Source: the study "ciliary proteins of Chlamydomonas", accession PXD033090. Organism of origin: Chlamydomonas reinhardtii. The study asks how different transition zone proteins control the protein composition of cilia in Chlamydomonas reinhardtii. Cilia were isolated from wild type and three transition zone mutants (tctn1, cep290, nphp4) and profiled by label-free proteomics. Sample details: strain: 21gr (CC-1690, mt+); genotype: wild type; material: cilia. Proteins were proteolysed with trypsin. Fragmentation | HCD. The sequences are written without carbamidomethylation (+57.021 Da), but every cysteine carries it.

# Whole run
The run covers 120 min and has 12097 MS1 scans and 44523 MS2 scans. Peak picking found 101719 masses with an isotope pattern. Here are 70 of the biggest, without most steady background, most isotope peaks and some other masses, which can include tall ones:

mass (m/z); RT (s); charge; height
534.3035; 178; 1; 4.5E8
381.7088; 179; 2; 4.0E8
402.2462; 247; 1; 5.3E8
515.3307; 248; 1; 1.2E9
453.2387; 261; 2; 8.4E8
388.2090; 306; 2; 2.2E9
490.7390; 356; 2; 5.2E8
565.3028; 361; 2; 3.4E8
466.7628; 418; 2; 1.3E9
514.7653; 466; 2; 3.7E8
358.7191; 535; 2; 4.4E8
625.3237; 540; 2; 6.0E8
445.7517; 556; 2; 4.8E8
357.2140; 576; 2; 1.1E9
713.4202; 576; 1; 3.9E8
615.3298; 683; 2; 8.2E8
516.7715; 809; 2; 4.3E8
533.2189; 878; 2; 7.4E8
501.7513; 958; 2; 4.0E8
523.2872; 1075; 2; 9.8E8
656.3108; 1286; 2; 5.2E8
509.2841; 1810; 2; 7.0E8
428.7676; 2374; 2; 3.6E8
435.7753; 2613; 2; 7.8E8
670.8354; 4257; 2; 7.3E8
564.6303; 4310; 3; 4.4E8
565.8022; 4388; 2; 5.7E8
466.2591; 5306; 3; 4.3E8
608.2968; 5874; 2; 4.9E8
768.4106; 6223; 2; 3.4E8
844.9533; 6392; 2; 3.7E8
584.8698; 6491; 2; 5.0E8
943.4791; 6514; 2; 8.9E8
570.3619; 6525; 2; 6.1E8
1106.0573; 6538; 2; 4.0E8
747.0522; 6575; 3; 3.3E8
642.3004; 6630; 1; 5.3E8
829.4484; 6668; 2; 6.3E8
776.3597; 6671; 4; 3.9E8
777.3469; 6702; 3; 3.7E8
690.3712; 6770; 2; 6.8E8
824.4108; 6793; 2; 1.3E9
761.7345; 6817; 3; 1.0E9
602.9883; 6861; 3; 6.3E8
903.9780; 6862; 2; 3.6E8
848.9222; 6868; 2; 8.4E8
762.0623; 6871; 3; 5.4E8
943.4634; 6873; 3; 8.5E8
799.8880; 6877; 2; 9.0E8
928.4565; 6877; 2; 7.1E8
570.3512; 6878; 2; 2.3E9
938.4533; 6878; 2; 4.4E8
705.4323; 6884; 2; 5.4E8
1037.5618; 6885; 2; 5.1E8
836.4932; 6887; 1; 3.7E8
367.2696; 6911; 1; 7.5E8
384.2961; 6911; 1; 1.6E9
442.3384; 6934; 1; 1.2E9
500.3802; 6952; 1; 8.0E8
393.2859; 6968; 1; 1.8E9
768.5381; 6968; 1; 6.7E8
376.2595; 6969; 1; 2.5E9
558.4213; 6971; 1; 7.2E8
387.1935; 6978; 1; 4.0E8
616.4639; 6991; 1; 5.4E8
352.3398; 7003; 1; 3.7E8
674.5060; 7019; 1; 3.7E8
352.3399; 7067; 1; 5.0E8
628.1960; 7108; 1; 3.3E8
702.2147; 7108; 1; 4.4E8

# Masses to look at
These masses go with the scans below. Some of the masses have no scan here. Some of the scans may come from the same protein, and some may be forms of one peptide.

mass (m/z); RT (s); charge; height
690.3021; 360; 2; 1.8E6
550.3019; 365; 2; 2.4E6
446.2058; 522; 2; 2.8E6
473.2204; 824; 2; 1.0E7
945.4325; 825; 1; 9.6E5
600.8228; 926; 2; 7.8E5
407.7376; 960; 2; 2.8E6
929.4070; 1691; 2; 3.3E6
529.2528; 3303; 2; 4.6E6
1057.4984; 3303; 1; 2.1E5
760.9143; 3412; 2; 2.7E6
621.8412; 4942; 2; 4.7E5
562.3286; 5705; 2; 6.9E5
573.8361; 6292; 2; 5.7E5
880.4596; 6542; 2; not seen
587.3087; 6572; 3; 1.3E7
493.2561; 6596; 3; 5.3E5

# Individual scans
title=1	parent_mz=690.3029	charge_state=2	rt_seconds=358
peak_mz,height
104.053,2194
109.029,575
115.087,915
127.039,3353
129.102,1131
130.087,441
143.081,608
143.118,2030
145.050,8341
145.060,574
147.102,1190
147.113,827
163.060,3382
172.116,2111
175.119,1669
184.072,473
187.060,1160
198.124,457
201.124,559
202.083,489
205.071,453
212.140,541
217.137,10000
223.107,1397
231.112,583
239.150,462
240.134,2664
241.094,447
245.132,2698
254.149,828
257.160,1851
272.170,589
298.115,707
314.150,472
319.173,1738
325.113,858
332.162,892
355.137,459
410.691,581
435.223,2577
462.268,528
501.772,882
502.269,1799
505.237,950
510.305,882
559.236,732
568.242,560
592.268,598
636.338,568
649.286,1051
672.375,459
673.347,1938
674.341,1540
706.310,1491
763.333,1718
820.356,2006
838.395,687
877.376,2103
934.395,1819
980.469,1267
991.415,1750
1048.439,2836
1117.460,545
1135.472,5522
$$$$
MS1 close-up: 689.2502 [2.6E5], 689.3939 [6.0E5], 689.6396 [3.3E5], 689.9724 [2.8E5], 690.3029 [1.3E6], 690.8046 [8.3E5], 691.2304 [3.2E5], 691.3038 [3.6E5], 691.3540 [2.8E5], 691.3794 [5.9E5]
Peptide: MLSGGGGGGGGSGESGR
Est. probability: 99%
Also possible: nothing close
Source protein: Uncharacterized protein (CHLRE_08g369250v5, A0A2K3DH26)
Assigned peaks: [(175.119, "y_1"), (319.173, "y_3"), (505.237, "y_5"), (592.268, "y_6"), (649.286, "y_7"), (706.310, "y_8"), (763.333, "y_9"), (820.356, "y_10"), (877.376, "y_11"), (934.395, "y_12"), (991.415, "y_13"), (1048.439, "y_14"), (1135.472, "y_15"), (568.242, "y_15++"), (245.132, "b_2"), (332.162, "b_3"), (1117.460, "y_15-H2O"), (559.236, "y_15-H2O++"), (314.150, "b_3-H2O"), (217.137, "a_2"), (145.060, "internal SG"), (184.072, "internal SGG-H2O"), (201.124, "internal LS"), (202.083, "internal SGG"), (104.053, "immonium M")]

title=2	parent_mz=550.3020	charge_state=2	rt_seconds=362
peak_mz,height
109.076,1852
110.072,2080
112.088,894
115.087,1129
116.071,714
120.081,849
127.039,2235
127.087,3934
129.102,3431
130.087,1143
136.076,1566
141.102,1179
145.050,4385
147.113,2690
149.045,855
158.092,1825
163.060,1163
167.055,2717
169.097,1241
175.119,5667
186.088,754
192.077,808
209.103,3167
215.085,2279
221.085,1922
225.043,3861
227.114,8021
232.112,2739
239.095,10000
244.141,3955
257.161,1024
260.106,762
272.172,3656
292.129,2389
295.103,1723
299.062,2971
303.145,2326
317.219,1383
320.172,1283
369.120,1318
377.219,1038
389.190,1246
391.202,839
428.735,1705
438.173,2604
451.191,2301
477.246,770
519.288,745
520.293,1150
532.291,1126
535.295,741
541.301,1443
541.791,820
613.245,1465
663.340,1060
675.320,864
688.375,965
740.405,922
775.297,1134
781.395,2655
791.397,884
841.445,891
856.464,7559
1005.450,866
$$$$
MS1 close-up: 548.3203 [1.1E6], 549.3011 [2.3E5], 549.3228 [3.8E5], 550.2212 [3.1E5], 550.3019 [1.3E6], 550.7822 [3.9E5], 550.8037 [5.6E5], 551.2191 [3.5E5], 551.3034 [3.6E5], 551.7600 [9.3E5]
Peptide: SRPASALGAGGR
Est. probability: 90%
Also possible: nothing close
Source protein: Uncharacterized protein (CHLRE_08g369250v5, A0A2K3DH26)
Assigned peaks: [(175.119, "y_1"), (688.375, "y_8"), (856.464, "y_10"), (428.735, "y_10++"), (244.141, "b_2"), (740.405, "b_8"), (158.092, "y_1-NH3"), (227.114, "b_2-NH3"), (541.301, "p-H2O++"), (541.791, "p-NH3++"), (186.088, "internal GAG"), (112.088, "immonium R-NH3")]

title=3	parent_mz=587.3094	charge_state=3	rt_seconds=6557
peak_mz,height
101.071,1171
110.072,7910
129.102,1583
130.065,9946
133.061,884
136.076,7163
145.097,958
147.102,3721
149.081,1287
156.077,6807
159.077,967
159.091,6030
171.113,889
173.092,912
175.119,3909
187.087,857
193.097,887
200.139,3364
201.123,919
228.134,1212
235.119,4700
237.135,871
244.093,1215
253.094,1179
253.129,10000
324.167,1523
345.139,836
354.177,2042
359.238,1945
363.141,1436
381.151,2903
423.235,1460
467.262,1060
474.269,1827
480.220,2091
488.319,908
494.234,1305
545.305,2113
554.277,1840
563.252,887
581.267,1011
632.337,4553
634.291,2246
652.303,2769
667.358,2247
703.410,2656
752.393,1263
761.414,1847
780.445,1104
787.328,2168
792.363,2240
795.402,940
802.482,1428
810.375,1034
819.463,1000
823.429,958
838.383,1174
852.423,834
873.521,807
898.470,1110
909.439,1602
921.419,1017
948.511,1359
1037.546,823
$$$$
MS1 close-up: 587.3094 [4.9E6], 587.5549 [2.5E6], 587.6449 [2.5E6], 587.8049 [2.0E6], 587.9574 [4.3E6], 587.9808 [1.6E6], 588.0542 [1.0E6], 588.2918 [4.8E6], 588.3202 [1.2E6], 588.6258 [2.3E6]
Peptide: SVHVMLLAGGYSADIAR
Est. probability: 99%
Also possible: nothing close
Source protein: Uncharacterized protein (CHLRE_01g012800v5, A8HPD5)
Assigned peaks: [(175.119, "y_1"), (359.238, "y_3"), (474.269, "y_4"), (545.305, "y_5"), (632.337, "y_6"), (795.402, "y_7"), (852.423, "y_8"), (909.439, "y_9"), (324.167, "b_3"), (423.235, "b_4"), (554.277, "b_5"), (667.358, "b_6"), (780.445, "b_7"), (110.072, "immonium H"), (136.076, "immonium Y")]

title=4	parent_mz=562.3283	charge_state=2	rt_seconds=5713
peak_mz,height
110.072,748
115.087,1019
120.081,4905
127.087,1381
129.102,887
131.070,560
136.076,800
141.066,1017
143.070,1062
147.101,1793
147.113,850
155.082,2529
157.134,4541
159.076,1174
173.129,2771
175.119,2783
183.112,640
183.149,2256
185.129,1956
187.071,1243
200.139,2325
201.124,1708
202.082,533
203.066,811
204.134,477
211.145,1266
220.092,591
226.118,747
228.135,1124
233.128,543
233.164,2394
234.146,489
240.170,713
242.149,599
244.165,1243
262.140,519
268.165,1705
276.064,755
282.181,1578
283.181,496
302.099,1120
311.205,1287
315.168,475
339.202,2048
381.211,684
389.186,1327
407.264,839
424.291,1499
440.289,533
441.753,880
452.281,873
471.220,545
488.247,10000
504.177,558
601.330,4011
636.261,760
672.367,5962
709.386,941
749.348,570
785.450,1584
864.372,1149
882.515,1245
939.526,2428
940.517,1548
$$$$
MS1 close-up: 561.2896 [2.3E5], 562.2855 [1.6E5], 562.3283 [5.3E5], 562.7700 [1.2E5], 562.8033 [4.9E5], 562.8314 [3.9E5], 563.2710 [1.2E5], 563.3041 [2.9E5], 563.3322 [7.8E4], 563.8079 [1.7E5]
Peptide: ALGPLAIPSER
Est. probability: 99%
Also possible: nothing close
Source protein: Uncharacterized protein (CHLRE_08g369250v5, A0A2K3DH26)
Assigned peaks: [(175.119, "y_1"), (488.247, "y_4"), (601.330, "y_5"), (672.367, "y_6"), (785.450, "y_7"), (882.515, "y_8"), (441.753, "y_8++"), (939.526, "y_9"), (185.129, "b_2"), (242.149, "b_3"), (339.202, "b_4"), (452.281, "b_5"), (471.220, "y_4-NH3"), (157.134, "a_2"), (311.205, "a_4"), (424.291, "a_5"), (127.087, "internal GP-CO"), (155.082, "internal GP"), (183.149, "internal PL-CO"), (211.145, "internal PL"), (268.165, "internal LGP"), (282.181, "internal PLA")]

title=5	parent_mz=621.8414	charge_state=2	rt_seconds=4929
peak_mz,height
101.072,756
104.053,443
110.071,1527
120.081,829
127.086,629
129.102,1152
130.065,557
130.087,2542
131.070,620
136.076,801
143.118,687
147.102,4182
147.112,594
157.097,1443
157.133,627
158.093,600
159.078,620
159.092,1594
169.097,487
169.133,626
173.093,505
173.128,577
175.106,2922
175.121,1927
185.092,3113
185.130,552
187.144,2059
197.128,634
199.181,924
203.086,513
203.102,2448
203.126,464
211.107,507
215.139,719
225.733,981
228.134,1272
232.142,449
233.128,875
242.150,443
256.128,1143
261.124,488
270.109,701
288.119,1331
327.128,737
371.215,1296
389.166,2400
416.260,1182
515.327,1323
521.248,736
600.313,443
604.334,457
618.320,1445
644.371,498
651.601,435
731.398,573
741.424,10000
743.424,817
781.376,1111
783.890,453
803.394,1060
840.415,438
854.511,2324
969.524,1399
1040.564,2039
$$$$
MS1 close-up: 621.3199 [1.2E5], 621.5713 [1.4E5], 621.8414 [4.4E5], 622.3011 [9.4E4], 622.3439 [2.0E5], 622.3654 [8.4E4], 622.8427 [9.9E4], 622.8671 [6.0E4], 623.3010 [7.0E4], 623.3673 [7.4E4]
Peptide: TTADLPEVQLR
Est. probability: 99%
Also possible: nothing close
Source protein: Uncharacterized protein (CHLRE_08g369250v5, A0A2K3DH26)
Assigned peaks: [(175.121, "y_1"), (416.260, "y_3"), (515.327, "y_4"), (644.371, "y_5"), (741.424, "y_6"), (371.215, "y_6++"), (854.511, "y_7"), (969.524, "y_8"), (1040.564, "y_9"), (203.102, "b_2"), (389.166, "b_4"), (158.093, "y_1-NH3"), (185.092, "b_2-H2O"), (256.128, "b_3-H2O"), (175.106, "a_2"), (173.093, "internal TA"), (228.134, "internal VQ"), (242.150, "internal QL"), (270.109, "internal TAD-H2O"), (288.119, "internal TAD"), (101.072, "immonium Q")]

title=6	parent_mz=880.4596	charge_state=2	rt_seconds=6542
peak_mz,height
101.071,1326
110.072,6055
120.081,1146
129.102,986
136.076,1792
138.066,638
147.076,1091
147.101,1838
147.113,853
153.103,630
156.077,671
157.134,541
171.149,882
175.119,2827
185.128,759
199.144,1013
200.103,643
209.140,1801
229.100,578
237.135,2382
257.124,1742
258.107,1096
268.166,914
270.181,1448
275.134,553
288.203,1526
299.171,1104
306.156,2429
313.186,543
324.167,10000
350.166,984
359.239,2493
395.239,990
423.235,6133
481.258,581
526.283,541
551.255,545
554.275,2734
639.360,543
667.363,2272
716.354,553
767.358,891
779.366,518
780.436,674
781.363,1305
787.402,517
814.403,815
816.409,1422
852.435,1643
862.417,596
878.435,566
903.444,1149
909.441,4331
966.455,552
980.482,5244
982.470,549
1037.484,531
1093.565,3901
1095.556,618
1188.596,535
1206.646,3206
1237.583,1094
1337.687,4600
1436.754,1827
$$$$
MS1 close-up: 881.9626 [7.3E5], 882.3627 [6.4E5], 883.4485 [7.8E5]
The same neutral mass as scan 3, at another charge and at about the same time. Recurring here: scan 3's b_3, b_4, b_5, b_6, b_7, y_1, y_3 and y_9.
Peptide: SVHVMLLAGGYSADIAR
Est. probability: 99%
Also possible: nothing close
Source protein: Uncharacterized protein (CHLRE_01g012800v5, A8HPD5)
Assigned peaks: [(175.119, "y_1"), (359.239, "y_3"), (909.441, "y_9"), (980.482, "y_10"), (1093.565, "y_11"), (1206.646, "y_12"), (1337.687, "y_13"), (1436.754, "y_14"), (324.167, "b_3"), (423.235, "b_4"), (554.275, "b_5"), (667.363, "b_6"), (780.436, "b_7"), (306.156, "b_3-H2O"), (395.239, "a_4"), (526.283, "a_5"), (639.360, "a_6"), (157.134, "internal LA-CO"), (185.128, "internal LA"), (209.140, "internal VH-CO"), (237.135, "internal VH"), (481.258, "internal HVML"), (110.072, "immonium H"), (136.076, "immonium Y")]
Probably mixed in: VAQLLAEASYSPEDIR, charge 2, m/z 881.45; its peaks: y_2 288.203, b_3 299.171, y_6 716.354, y_8 966.455, y_9 1037.484

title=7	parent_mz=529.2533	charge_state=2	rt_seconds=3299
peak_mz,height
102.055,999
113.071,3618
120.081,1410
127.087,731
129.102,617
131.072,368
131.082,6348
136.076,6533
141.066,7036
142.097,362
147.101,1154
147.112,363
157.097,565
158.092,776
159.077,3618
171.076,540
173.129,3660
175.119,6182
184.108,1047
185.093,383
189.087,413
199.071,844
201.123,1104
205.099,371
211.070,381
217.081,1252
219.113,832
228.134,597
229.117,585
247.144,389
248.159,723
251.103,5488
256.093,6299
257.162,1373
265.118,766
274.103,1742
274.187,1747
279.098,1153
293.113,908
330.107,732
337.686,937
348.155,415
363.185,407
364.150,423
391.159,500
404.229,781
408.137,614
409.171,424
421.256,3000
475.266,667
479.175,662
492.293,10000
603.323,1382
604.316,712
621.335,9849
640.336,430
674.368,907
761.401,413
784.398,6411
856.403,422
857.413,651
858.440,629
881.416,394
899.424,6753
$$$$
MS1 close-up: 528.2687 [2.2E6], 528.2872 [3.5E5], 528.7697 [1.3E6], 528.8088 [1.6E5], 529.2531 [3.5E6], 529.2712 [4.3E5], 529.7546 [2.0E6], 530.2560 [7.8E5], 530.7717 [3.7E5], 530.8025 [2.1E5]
Peptide: GTDYEAFVR
Est. probability: 99%
Also possible: nothing close
Source protein: Uncharacterized protein (CHLRE_01g012800v5, A8HPD5)
Assigned peaks: [(175.119, "y_1"), (274.187, "y_2"), (421.256, "y_3"), (492.293, "y_4"), (621.335, "y_5"), (784.398, "y_6"), (899.424, "y_7"), (159.077, "b_2"), (274.103, "b_3"), (158.092, "y_1-NH3"), (257.162, "y_2-NH3"), (404.229, "y_3-NH3"), (475.266, "y_4-NH3"), (603.323, "y_5-H2O"), (881.416, "y_7-H2O"), (141.066, "b_2-H2O"), (256.093, "b_3-H2O"), (131.082, "a_2"), (189.087, "internal TD-CO"), (199.071, "internal TD-H2O"), (217.081, "internal TD"), (219.113, "internal AF"), (247.144, "internal FV"), (251.103, "internal DY-CO"), (265.118, "internal YE-CO"), (279.098, "internal DY"), (293.113, "internal YE"), (348.155, "internal EAF"), (364.150, "internal YEA"), (408.137, "internal DYE"), (479.175, "internal DYEA"), (102.055, "immonium E"), (120.081, "immonium F"), (136.076, "immonium Y")]

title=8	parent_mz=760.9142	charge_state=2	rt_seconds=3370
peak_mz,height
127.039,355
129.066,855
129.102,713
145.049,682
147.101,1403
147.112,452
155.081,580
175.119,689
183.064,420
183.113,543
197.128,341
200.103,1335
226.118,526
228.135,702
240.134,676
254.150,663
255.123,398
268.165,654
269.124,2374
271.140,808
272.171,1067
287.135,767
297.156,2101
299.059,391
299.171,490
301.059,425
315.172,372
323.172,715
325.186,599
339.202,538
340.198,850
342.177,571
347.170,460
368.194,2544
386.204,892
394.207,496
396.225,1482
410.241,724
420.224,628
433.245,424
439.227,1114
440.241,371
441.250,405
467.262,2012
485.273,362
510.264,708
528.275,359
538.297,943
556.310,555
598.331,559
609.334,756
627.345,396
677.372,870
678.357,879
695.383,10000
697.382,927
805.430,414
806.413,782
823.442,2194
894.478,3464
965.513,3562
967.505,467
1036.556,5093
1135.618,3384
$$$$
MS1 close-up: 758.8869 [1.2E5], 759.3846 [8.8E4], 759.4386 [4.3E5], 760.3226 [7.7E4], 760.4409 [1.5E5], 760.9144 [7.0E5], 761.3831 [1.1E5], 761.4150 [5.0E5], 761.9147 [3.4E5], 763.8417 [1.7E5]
Peptide: GAASVVAAAQPPAGTPR
Est. probability: 99%
Also possible: nothing close
Source protein: Uncharacterized protein (CHLRE_01g012800v5, A8HPD5)
Assigned peaks: [(175.119, "y_1"), (272.171, "y_2"), (598.331, "y_6"), (695.383, "y_7"), (823.442, "y_8"), (894.478, "y_9"), (965.513, "y_10"), (1036.556, "y_11"), (1135.618, "y_12"), (129.066, "b_2"), (200.103, "b_3"), (287.135, "b_4"), (386.204, "b_5"), (485.273, "b_6"), (556.310, "b_7"), (627.345, "b_8"), (677.372, "y_7-H2O"), (678.357, "y_7-NH3"), (805.430, "y_8-H2O"), (806.413, "y_8-NH3"), (439.227, "y_9-NH3++"), (510.264, "y_11-NH3++"), (269.124, "b_4-H2O"), (368.194, "b_5-H2O"), (467.262, "b_6-H2O"), (538.297, "b_7-H2O"), (609.334, "b_8-H2O"), (226.118, "internal QP"), (271.140, "internal AAQ"), (297.156, "internal AQP"), (323.172, "internal QPP"), (342.177, "internal AAAQ"), (394.207, "internal AQPP")]

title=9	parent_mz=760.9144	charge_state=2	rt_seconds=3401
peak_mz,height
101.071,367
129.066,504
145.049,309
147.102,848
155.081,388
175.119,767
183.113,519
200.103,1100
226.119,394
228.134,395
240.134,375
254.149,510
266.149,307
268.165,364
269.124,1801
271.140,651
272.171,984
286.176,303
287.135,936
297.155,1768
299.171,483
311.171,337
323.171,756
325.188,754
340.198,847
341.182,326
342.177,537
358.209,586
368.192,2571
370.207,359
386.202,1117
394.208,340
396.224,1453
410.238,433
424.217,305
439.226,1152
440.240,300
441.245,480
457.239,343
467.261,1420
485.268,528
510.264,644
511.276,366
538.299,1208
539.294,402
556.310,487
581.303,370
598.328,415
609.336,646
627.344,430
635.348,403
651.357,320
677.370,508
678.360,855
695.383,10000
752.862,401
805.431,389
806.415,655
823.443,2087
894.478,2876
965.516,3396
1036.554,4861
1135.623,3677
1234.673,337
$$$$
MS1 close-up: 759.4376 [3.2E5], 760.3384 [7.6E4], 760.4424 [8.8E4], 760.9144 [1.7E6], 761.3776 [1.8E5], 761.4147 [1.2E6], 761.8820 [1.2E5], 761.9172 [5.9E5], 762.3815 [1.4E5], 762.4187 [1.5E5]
The same precursor as scan 8. Shared peaks include scan 8's y_2, y_6, y_7, y_8, y_9, y_10, y_11 and y_12.
Peptide: GAASVVAAAQPPAGTPR
Est. probability: 99%
Also possible: nothing close
Source protein: Uncharacterized protein (CHLRE_01g012800v5, A8HPD5)
Assigned peaks: [(175.119, "y_1"), (272.171, "y_2"), (598.328, "y_6"), (695.383, "y_7"), (823.443, "y_8"), (894.478, "y_9"), (965.516, "y_10"), (1036.554, "y_11"), (1135.623, "y_12"), (129.066, "b_2"), (200.103, "b_3"), (287.135, "b_4"), (386.202, "b_5"), (485.268, "b_6"), (556.310, "b_7"), (627.344, "b_8"), (581.303, "y_6-NH3"), (677.370, "y_7-H2O"), (678.360, "y_7-NH3"), (805.431, "y_8-H2O"), (806.415, "y_8-NH3"), (439.226, "y_9-NH3++"), (510.264, "y_11-NH3++"), (269.124, "b_4-H2O"), (368.192, "b_5-H2O"), (467.261, "b_6-H2O"), (538.299, "b_7-H2O"), (609.336, "b_8-H2O"), (101.071, "a_2"), (358.209, "a_5"), (226.119, "internal QP"), (266.149, "internal PPA"), (268.165, "internal SVV-H2O"), (271.140, "internal AAQ"), (286.176, "internal SVV"), (297.155, "internal AQP"), (323.171, "internal QPP"), (342.177, "internal AAAQ"), (394.208, "internal AQPP"), (424.217, "internal PPAGT")]

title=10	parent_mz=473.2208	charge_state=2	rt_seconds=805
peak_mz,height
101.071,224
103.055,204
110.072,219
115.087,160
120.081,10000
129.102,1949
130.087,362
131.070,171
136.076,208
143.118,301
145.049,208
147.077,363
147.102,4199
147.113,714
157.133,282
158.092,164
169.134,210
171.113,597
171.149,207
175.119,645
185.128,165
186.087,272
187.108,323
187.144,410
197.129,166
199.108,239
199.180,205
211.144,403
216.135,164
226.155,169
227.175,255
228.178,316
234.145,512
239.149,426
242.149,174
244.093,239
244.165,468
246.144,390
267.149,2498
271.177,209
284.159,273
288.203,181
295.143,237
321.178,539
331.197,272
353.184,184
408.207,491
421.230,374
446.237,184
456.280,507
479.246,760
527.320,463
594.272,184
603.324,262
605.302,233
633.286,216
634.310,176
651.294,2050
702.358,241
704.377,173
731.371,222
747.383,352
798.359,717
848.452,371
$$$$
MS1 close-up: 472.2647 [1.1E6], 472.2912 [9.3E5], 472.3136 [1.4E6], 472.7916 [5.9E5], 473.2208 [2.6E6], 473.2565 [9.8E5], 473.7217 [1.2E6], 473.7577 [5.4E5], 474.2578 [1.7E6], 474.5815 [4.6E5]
Peptide: FFGDASSSK
Est. probability: 99%
Also possible: nothing close
Source protein: Uncharacterized protein (CHLRE_01g012800v5, A8HPD5)
Assigned peaks: [(147.113, "y_1"), (234.145, "y_2"), (321.178, "y_3"), (408.207, "y_4"), (479.246, "y_5"), (594.272, "y_6"), (651.294, "y_7"), (798.359, "y_8"), (295.143, "b_2"), (129.102, "y_1-H2O"), (130.087, "y_1-NH3"), (216.135, "y_2-H2O"), (633.286, "y_7-H2O"), (267.149, "a_2"), (244.093, "internal GDA"), (120.081, "immonium F")]

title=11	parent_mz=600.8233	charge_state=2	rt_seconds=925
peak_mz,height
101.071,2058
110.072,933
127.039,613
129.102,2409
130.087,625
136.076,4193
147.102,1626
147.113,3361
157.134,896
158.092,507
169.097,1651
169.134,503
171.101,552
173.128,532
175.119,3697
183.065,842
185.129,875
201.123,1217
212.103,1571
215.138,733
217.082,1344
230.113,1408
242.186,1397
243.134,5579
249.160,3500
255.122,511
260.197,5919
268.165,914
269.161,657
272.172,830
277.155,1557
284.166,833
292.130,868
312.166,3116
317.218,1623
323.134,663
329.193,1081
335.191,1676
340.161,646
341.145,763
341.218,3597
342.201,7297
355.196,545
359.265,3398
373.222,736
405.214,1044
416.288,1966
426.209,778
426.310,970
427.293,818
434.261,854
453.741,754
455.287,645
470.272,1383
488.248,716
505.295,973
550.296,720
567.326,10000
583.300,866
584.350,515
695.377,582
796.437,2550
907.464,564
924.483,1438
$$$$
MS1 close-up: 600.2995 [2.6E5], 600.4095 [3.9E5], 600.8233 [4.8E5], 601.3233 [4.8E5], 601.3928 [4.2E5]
Peptide: LYQTQPPPTR
Est. probability: 98%
Also possible: nothing close
Source protein: Uncharacterized protein (CHLRE_08g369250v5, A0A2K3DH26)
Assigned peaks: [(175.119, "y_1"), (373.222, "y_3"), (470.272, "y_4"), (567.326, "y_5"), (284.166, "y_5++"), (695.377, "y_6"), (796.437, "y_7"), (924.483, "y_8"), (277.155, "b_2"), (405.214, "b_3"), (158.092, "y_1-NH3"), (550.296, "y_5-NH3"), (453.741, "y_8-H2O++"), (488.248, "b_4-H2O"), (907.464, "b_8-H2O"), (249.160, "a_2"), (101.071, "immonium Q"), (136.076, "immonium Y")]

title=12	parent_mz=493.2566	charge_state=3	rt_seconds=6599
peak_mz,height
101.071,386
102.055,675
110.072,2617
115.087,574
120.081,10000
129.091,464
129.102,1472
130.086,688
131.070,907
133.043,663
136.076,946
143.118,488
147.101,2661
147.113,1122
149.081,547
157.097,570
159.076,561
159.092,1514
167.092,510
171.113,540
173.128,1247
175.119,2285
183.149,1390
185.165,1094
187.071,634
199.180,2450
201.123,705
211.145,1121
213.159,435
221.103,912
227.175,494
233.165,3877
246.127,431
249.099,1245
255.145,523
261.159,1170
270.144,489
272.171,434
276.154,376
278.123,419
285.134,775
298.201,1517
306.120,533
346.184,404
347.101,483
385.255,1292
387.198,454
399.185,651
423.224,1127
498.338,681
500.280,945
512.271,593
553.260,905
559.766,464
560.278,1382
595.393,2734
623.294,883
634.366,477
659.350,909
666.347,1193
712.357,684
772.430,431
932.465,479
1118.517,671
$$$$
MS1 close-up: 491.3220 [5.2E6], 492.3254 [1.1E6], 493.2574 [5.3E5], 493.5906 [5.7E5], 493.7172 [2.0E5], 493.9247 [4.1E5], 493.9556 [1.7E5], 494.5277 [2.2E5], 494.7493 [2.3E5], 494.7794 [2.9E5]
Peptide: FLVGECLVHFEK
Est. probability: 99%
Also possible: nothing close
Source protein: Prefoldin subunit 4 (CHLRE_16g671750v5, A0A2K3CVP3)
Assigned peaks: [(147.113, "y_1"), (276.154, "y_2"), (423.224, "y_3"), (560.278, "y_4"), (659.350, "y_5"), (772.430, "y_6"), (932.465, "y_7"), (1118.517, "y_9"), (559.766, "y_9++"), (261.159, "b_2"), (129.102, "y_1-H2O"), (130.086, "y_1-NH3"), (233.165, "a_2"), (347.101, "internal GEC"), (102.055, "immonium E"), (110.072, "immonium H"), (120.081, "immonium F"), (133.043, "immonium C(cam)")]

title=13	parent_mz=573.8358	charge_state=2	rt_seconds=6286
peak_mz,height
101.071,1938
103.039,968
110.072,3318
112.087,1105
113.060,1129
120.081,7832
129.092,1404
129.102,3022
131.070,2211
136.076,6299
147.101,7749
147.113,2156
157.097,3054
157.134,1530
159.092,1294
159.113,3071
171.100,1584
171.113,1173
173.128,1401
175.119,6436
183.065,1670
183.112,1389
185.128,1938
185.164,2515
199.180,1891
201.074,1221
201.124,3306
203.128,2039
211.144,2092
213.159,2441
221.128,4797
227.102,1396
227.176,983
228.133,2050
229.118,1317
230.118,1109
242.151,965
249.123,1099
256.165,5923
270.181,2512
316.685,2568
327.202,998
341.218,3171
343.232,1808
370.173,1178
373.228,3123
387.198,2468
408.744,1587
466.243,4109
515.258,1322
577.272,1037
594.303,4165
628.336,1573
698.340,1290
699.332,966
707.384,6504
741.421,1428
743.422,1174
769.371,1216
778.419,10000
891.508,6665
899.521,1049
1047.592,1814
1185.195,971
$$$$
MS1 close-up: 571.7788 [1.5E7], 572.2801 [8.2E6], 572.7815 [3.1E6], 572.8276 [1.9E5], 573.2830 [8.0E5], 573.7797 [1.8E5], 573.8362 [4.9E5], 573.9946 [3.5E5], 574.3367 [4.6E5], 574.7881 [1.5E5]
Peptide: VGVLALQGSFR
Est. probability: 99%
Also possible: nothing close
Source protein: glutaminase (CHLRE_03g167051v5, A0A2K3DWS8)
Assigned peaks: [(175.119, "y_1"), (466.243, "y_4"), (594.303, "y_5"), (707.384, "y_6"), (778.419, "y_7"), (891.508, "y_8"), (1047.592, "y_10"), (157.097, "b_2"), (256.165, "b_3"), (577.272, "y_5-NH3"), (129.102, "a_2"), (270.181, "internal GVL"), (341.218, "internal GVLA"), (101.071, "immonium Q"), (112.087, "immonium R-NH3"), (120.081, "immonium F")]

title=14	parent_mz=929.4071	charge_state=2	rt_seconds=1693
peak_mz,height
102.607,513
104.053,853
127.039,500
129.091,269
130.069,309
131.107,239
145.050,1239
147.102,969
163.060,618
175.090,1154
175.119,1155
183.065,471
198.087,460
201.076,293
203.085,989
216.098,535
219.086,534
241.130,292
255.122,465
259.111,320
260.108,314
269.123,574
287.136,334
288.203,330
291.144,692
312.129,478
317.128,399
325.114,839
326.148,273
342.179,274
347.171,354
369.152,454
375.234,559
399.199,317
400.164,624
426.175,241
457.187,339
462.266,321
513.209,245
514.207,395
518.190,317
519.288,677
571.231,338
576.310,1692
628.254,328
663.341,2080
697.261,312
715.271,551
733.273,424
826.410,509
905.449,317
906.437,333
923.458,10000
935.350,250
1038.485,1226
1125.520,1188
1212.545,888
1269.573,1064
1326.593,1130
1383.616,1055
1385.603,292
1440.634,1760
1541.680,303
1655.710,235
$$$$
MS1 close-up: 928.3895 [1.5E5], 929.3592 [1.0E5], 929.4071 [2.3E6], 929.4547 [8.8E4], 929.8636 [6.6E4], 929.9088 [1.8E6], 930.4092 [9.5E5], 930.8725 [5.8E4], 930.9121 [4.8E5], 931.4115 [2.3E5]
Peptide: MAGGTGGGGSSDPYSGGSSLR
Est. probability: 99%
Also possible: nothing close
Source protein: Uncharacterized protein (CHLRE_01g012800v5, A8HPD5)
Assigned peaks: [(175.119, "y_1"), (288.203, "y_2"), (375.234, "y_3"), (462.266, "y_4"), (519.288, "y_5"), (576.310, "y_6"), (663.341, "y_7"), (826.410, "y_8"), (923.458, "y_9"), (1038.485, "y_10"), (1125.520, "y_11"), (1212.545, "y_12"), (1269.573, "y_13"), (1326.593, "y_14"), (1383.616, "y_15"), (1440.634, "y_16"), (1541.680, "y_17"), (1655.710, "y_19"), (203.085, "b_2"), (260.108, "b_3"), (317.128, "b_4"), (935.350, "b_12"), (905.449, "y_9-H2O"), (906.437, "y_9-NH3"), (400.164, "b_5-H2O"), (457.187, "b_6-H2O"), (514.207, "b_7-H2O"), (571.231, "b_8-H2O"), (628.254, "b_9-H2O"), (175.090, "a_2"), (198.087, "internal GGT-H2O"), (216.098, "internal GGT"), (287.136, "internal AGGT"), (104.053, "immonium M")]

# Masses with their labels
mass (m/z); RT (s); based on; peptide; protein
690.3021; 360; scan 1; MLSGGGGGGGGSGESGR; Uncharacterized protein (A0A2K3DH26)
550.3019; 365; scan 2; SRPASALGAGGR; Uncharacterized protein (A0A2K3DH26)
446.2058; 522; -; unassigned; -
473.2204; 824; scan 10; FFGDASSSK; Uncharacterized protein (A8HPD5)
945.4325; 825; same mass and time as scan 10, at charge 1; FFGDASSSK; Uncharacterized protein (A8HPD5)
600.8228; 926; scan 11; LYQTQPPPTR; Uncharacterized protein (A0A2K3DH26)
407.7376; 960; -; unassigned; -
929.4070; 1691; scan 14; MAGGTGGGGSSDPYSGGSSLR; Uncharacterized protein (A8HPD5)
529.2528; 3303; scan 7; GTDYEAFVR; Uncharacterized protein (A8HPD5)
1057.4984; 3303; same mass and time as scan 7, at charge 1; GTDYEAFVR; Uncharacterized protein (A8HPD5)
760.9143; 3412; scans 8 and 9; GAASVVAAAQPPAGTPR; Uncharacterized protein (A8HPD5)
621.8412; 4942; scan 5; TTADLPEVQLR; Uncharacterized protein (A0A2K3DH26)
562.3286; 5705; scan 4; ALGPLAIPSER; Uncharacterized protein (A0A2K3DH26)
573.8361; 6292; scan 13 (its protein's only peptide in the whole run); VGVLALQGSFR; glutaminase (A0A2K3DWS8) (rests on one peptide)
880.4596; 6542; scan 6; SVHVMLLAGGYSADIAR; Uncharacterized protein (A8HPD5)
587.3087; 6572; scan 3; SVHVMLLAGGYSADIAR; Uncharacterized protein (A8HPD5)
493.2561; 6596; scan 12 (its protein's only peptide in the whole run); FLVGECLVHFEK; Prefoldin subunit 4 (A0A2K3CVP3) (rests on one peptide)

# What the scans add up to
- Scans 1, 2, 4, 5 and 11: 5 peptides of Uncharacterized protein (CHLRE_08g369250v5, A0A2K3DH26). These scans cover residues 86-97, 266-276, 538-548, 602-611 and 770-786 of its 788 residues.
- Scans 3, 6, 7, 8, 9, 10 and 14: 5 peptides of Uncharacterized protein (CHLRE_01g012800v5, A8HPD5). These scans cover residues 4-37, 372-401 and 410-418 of its 447 residues.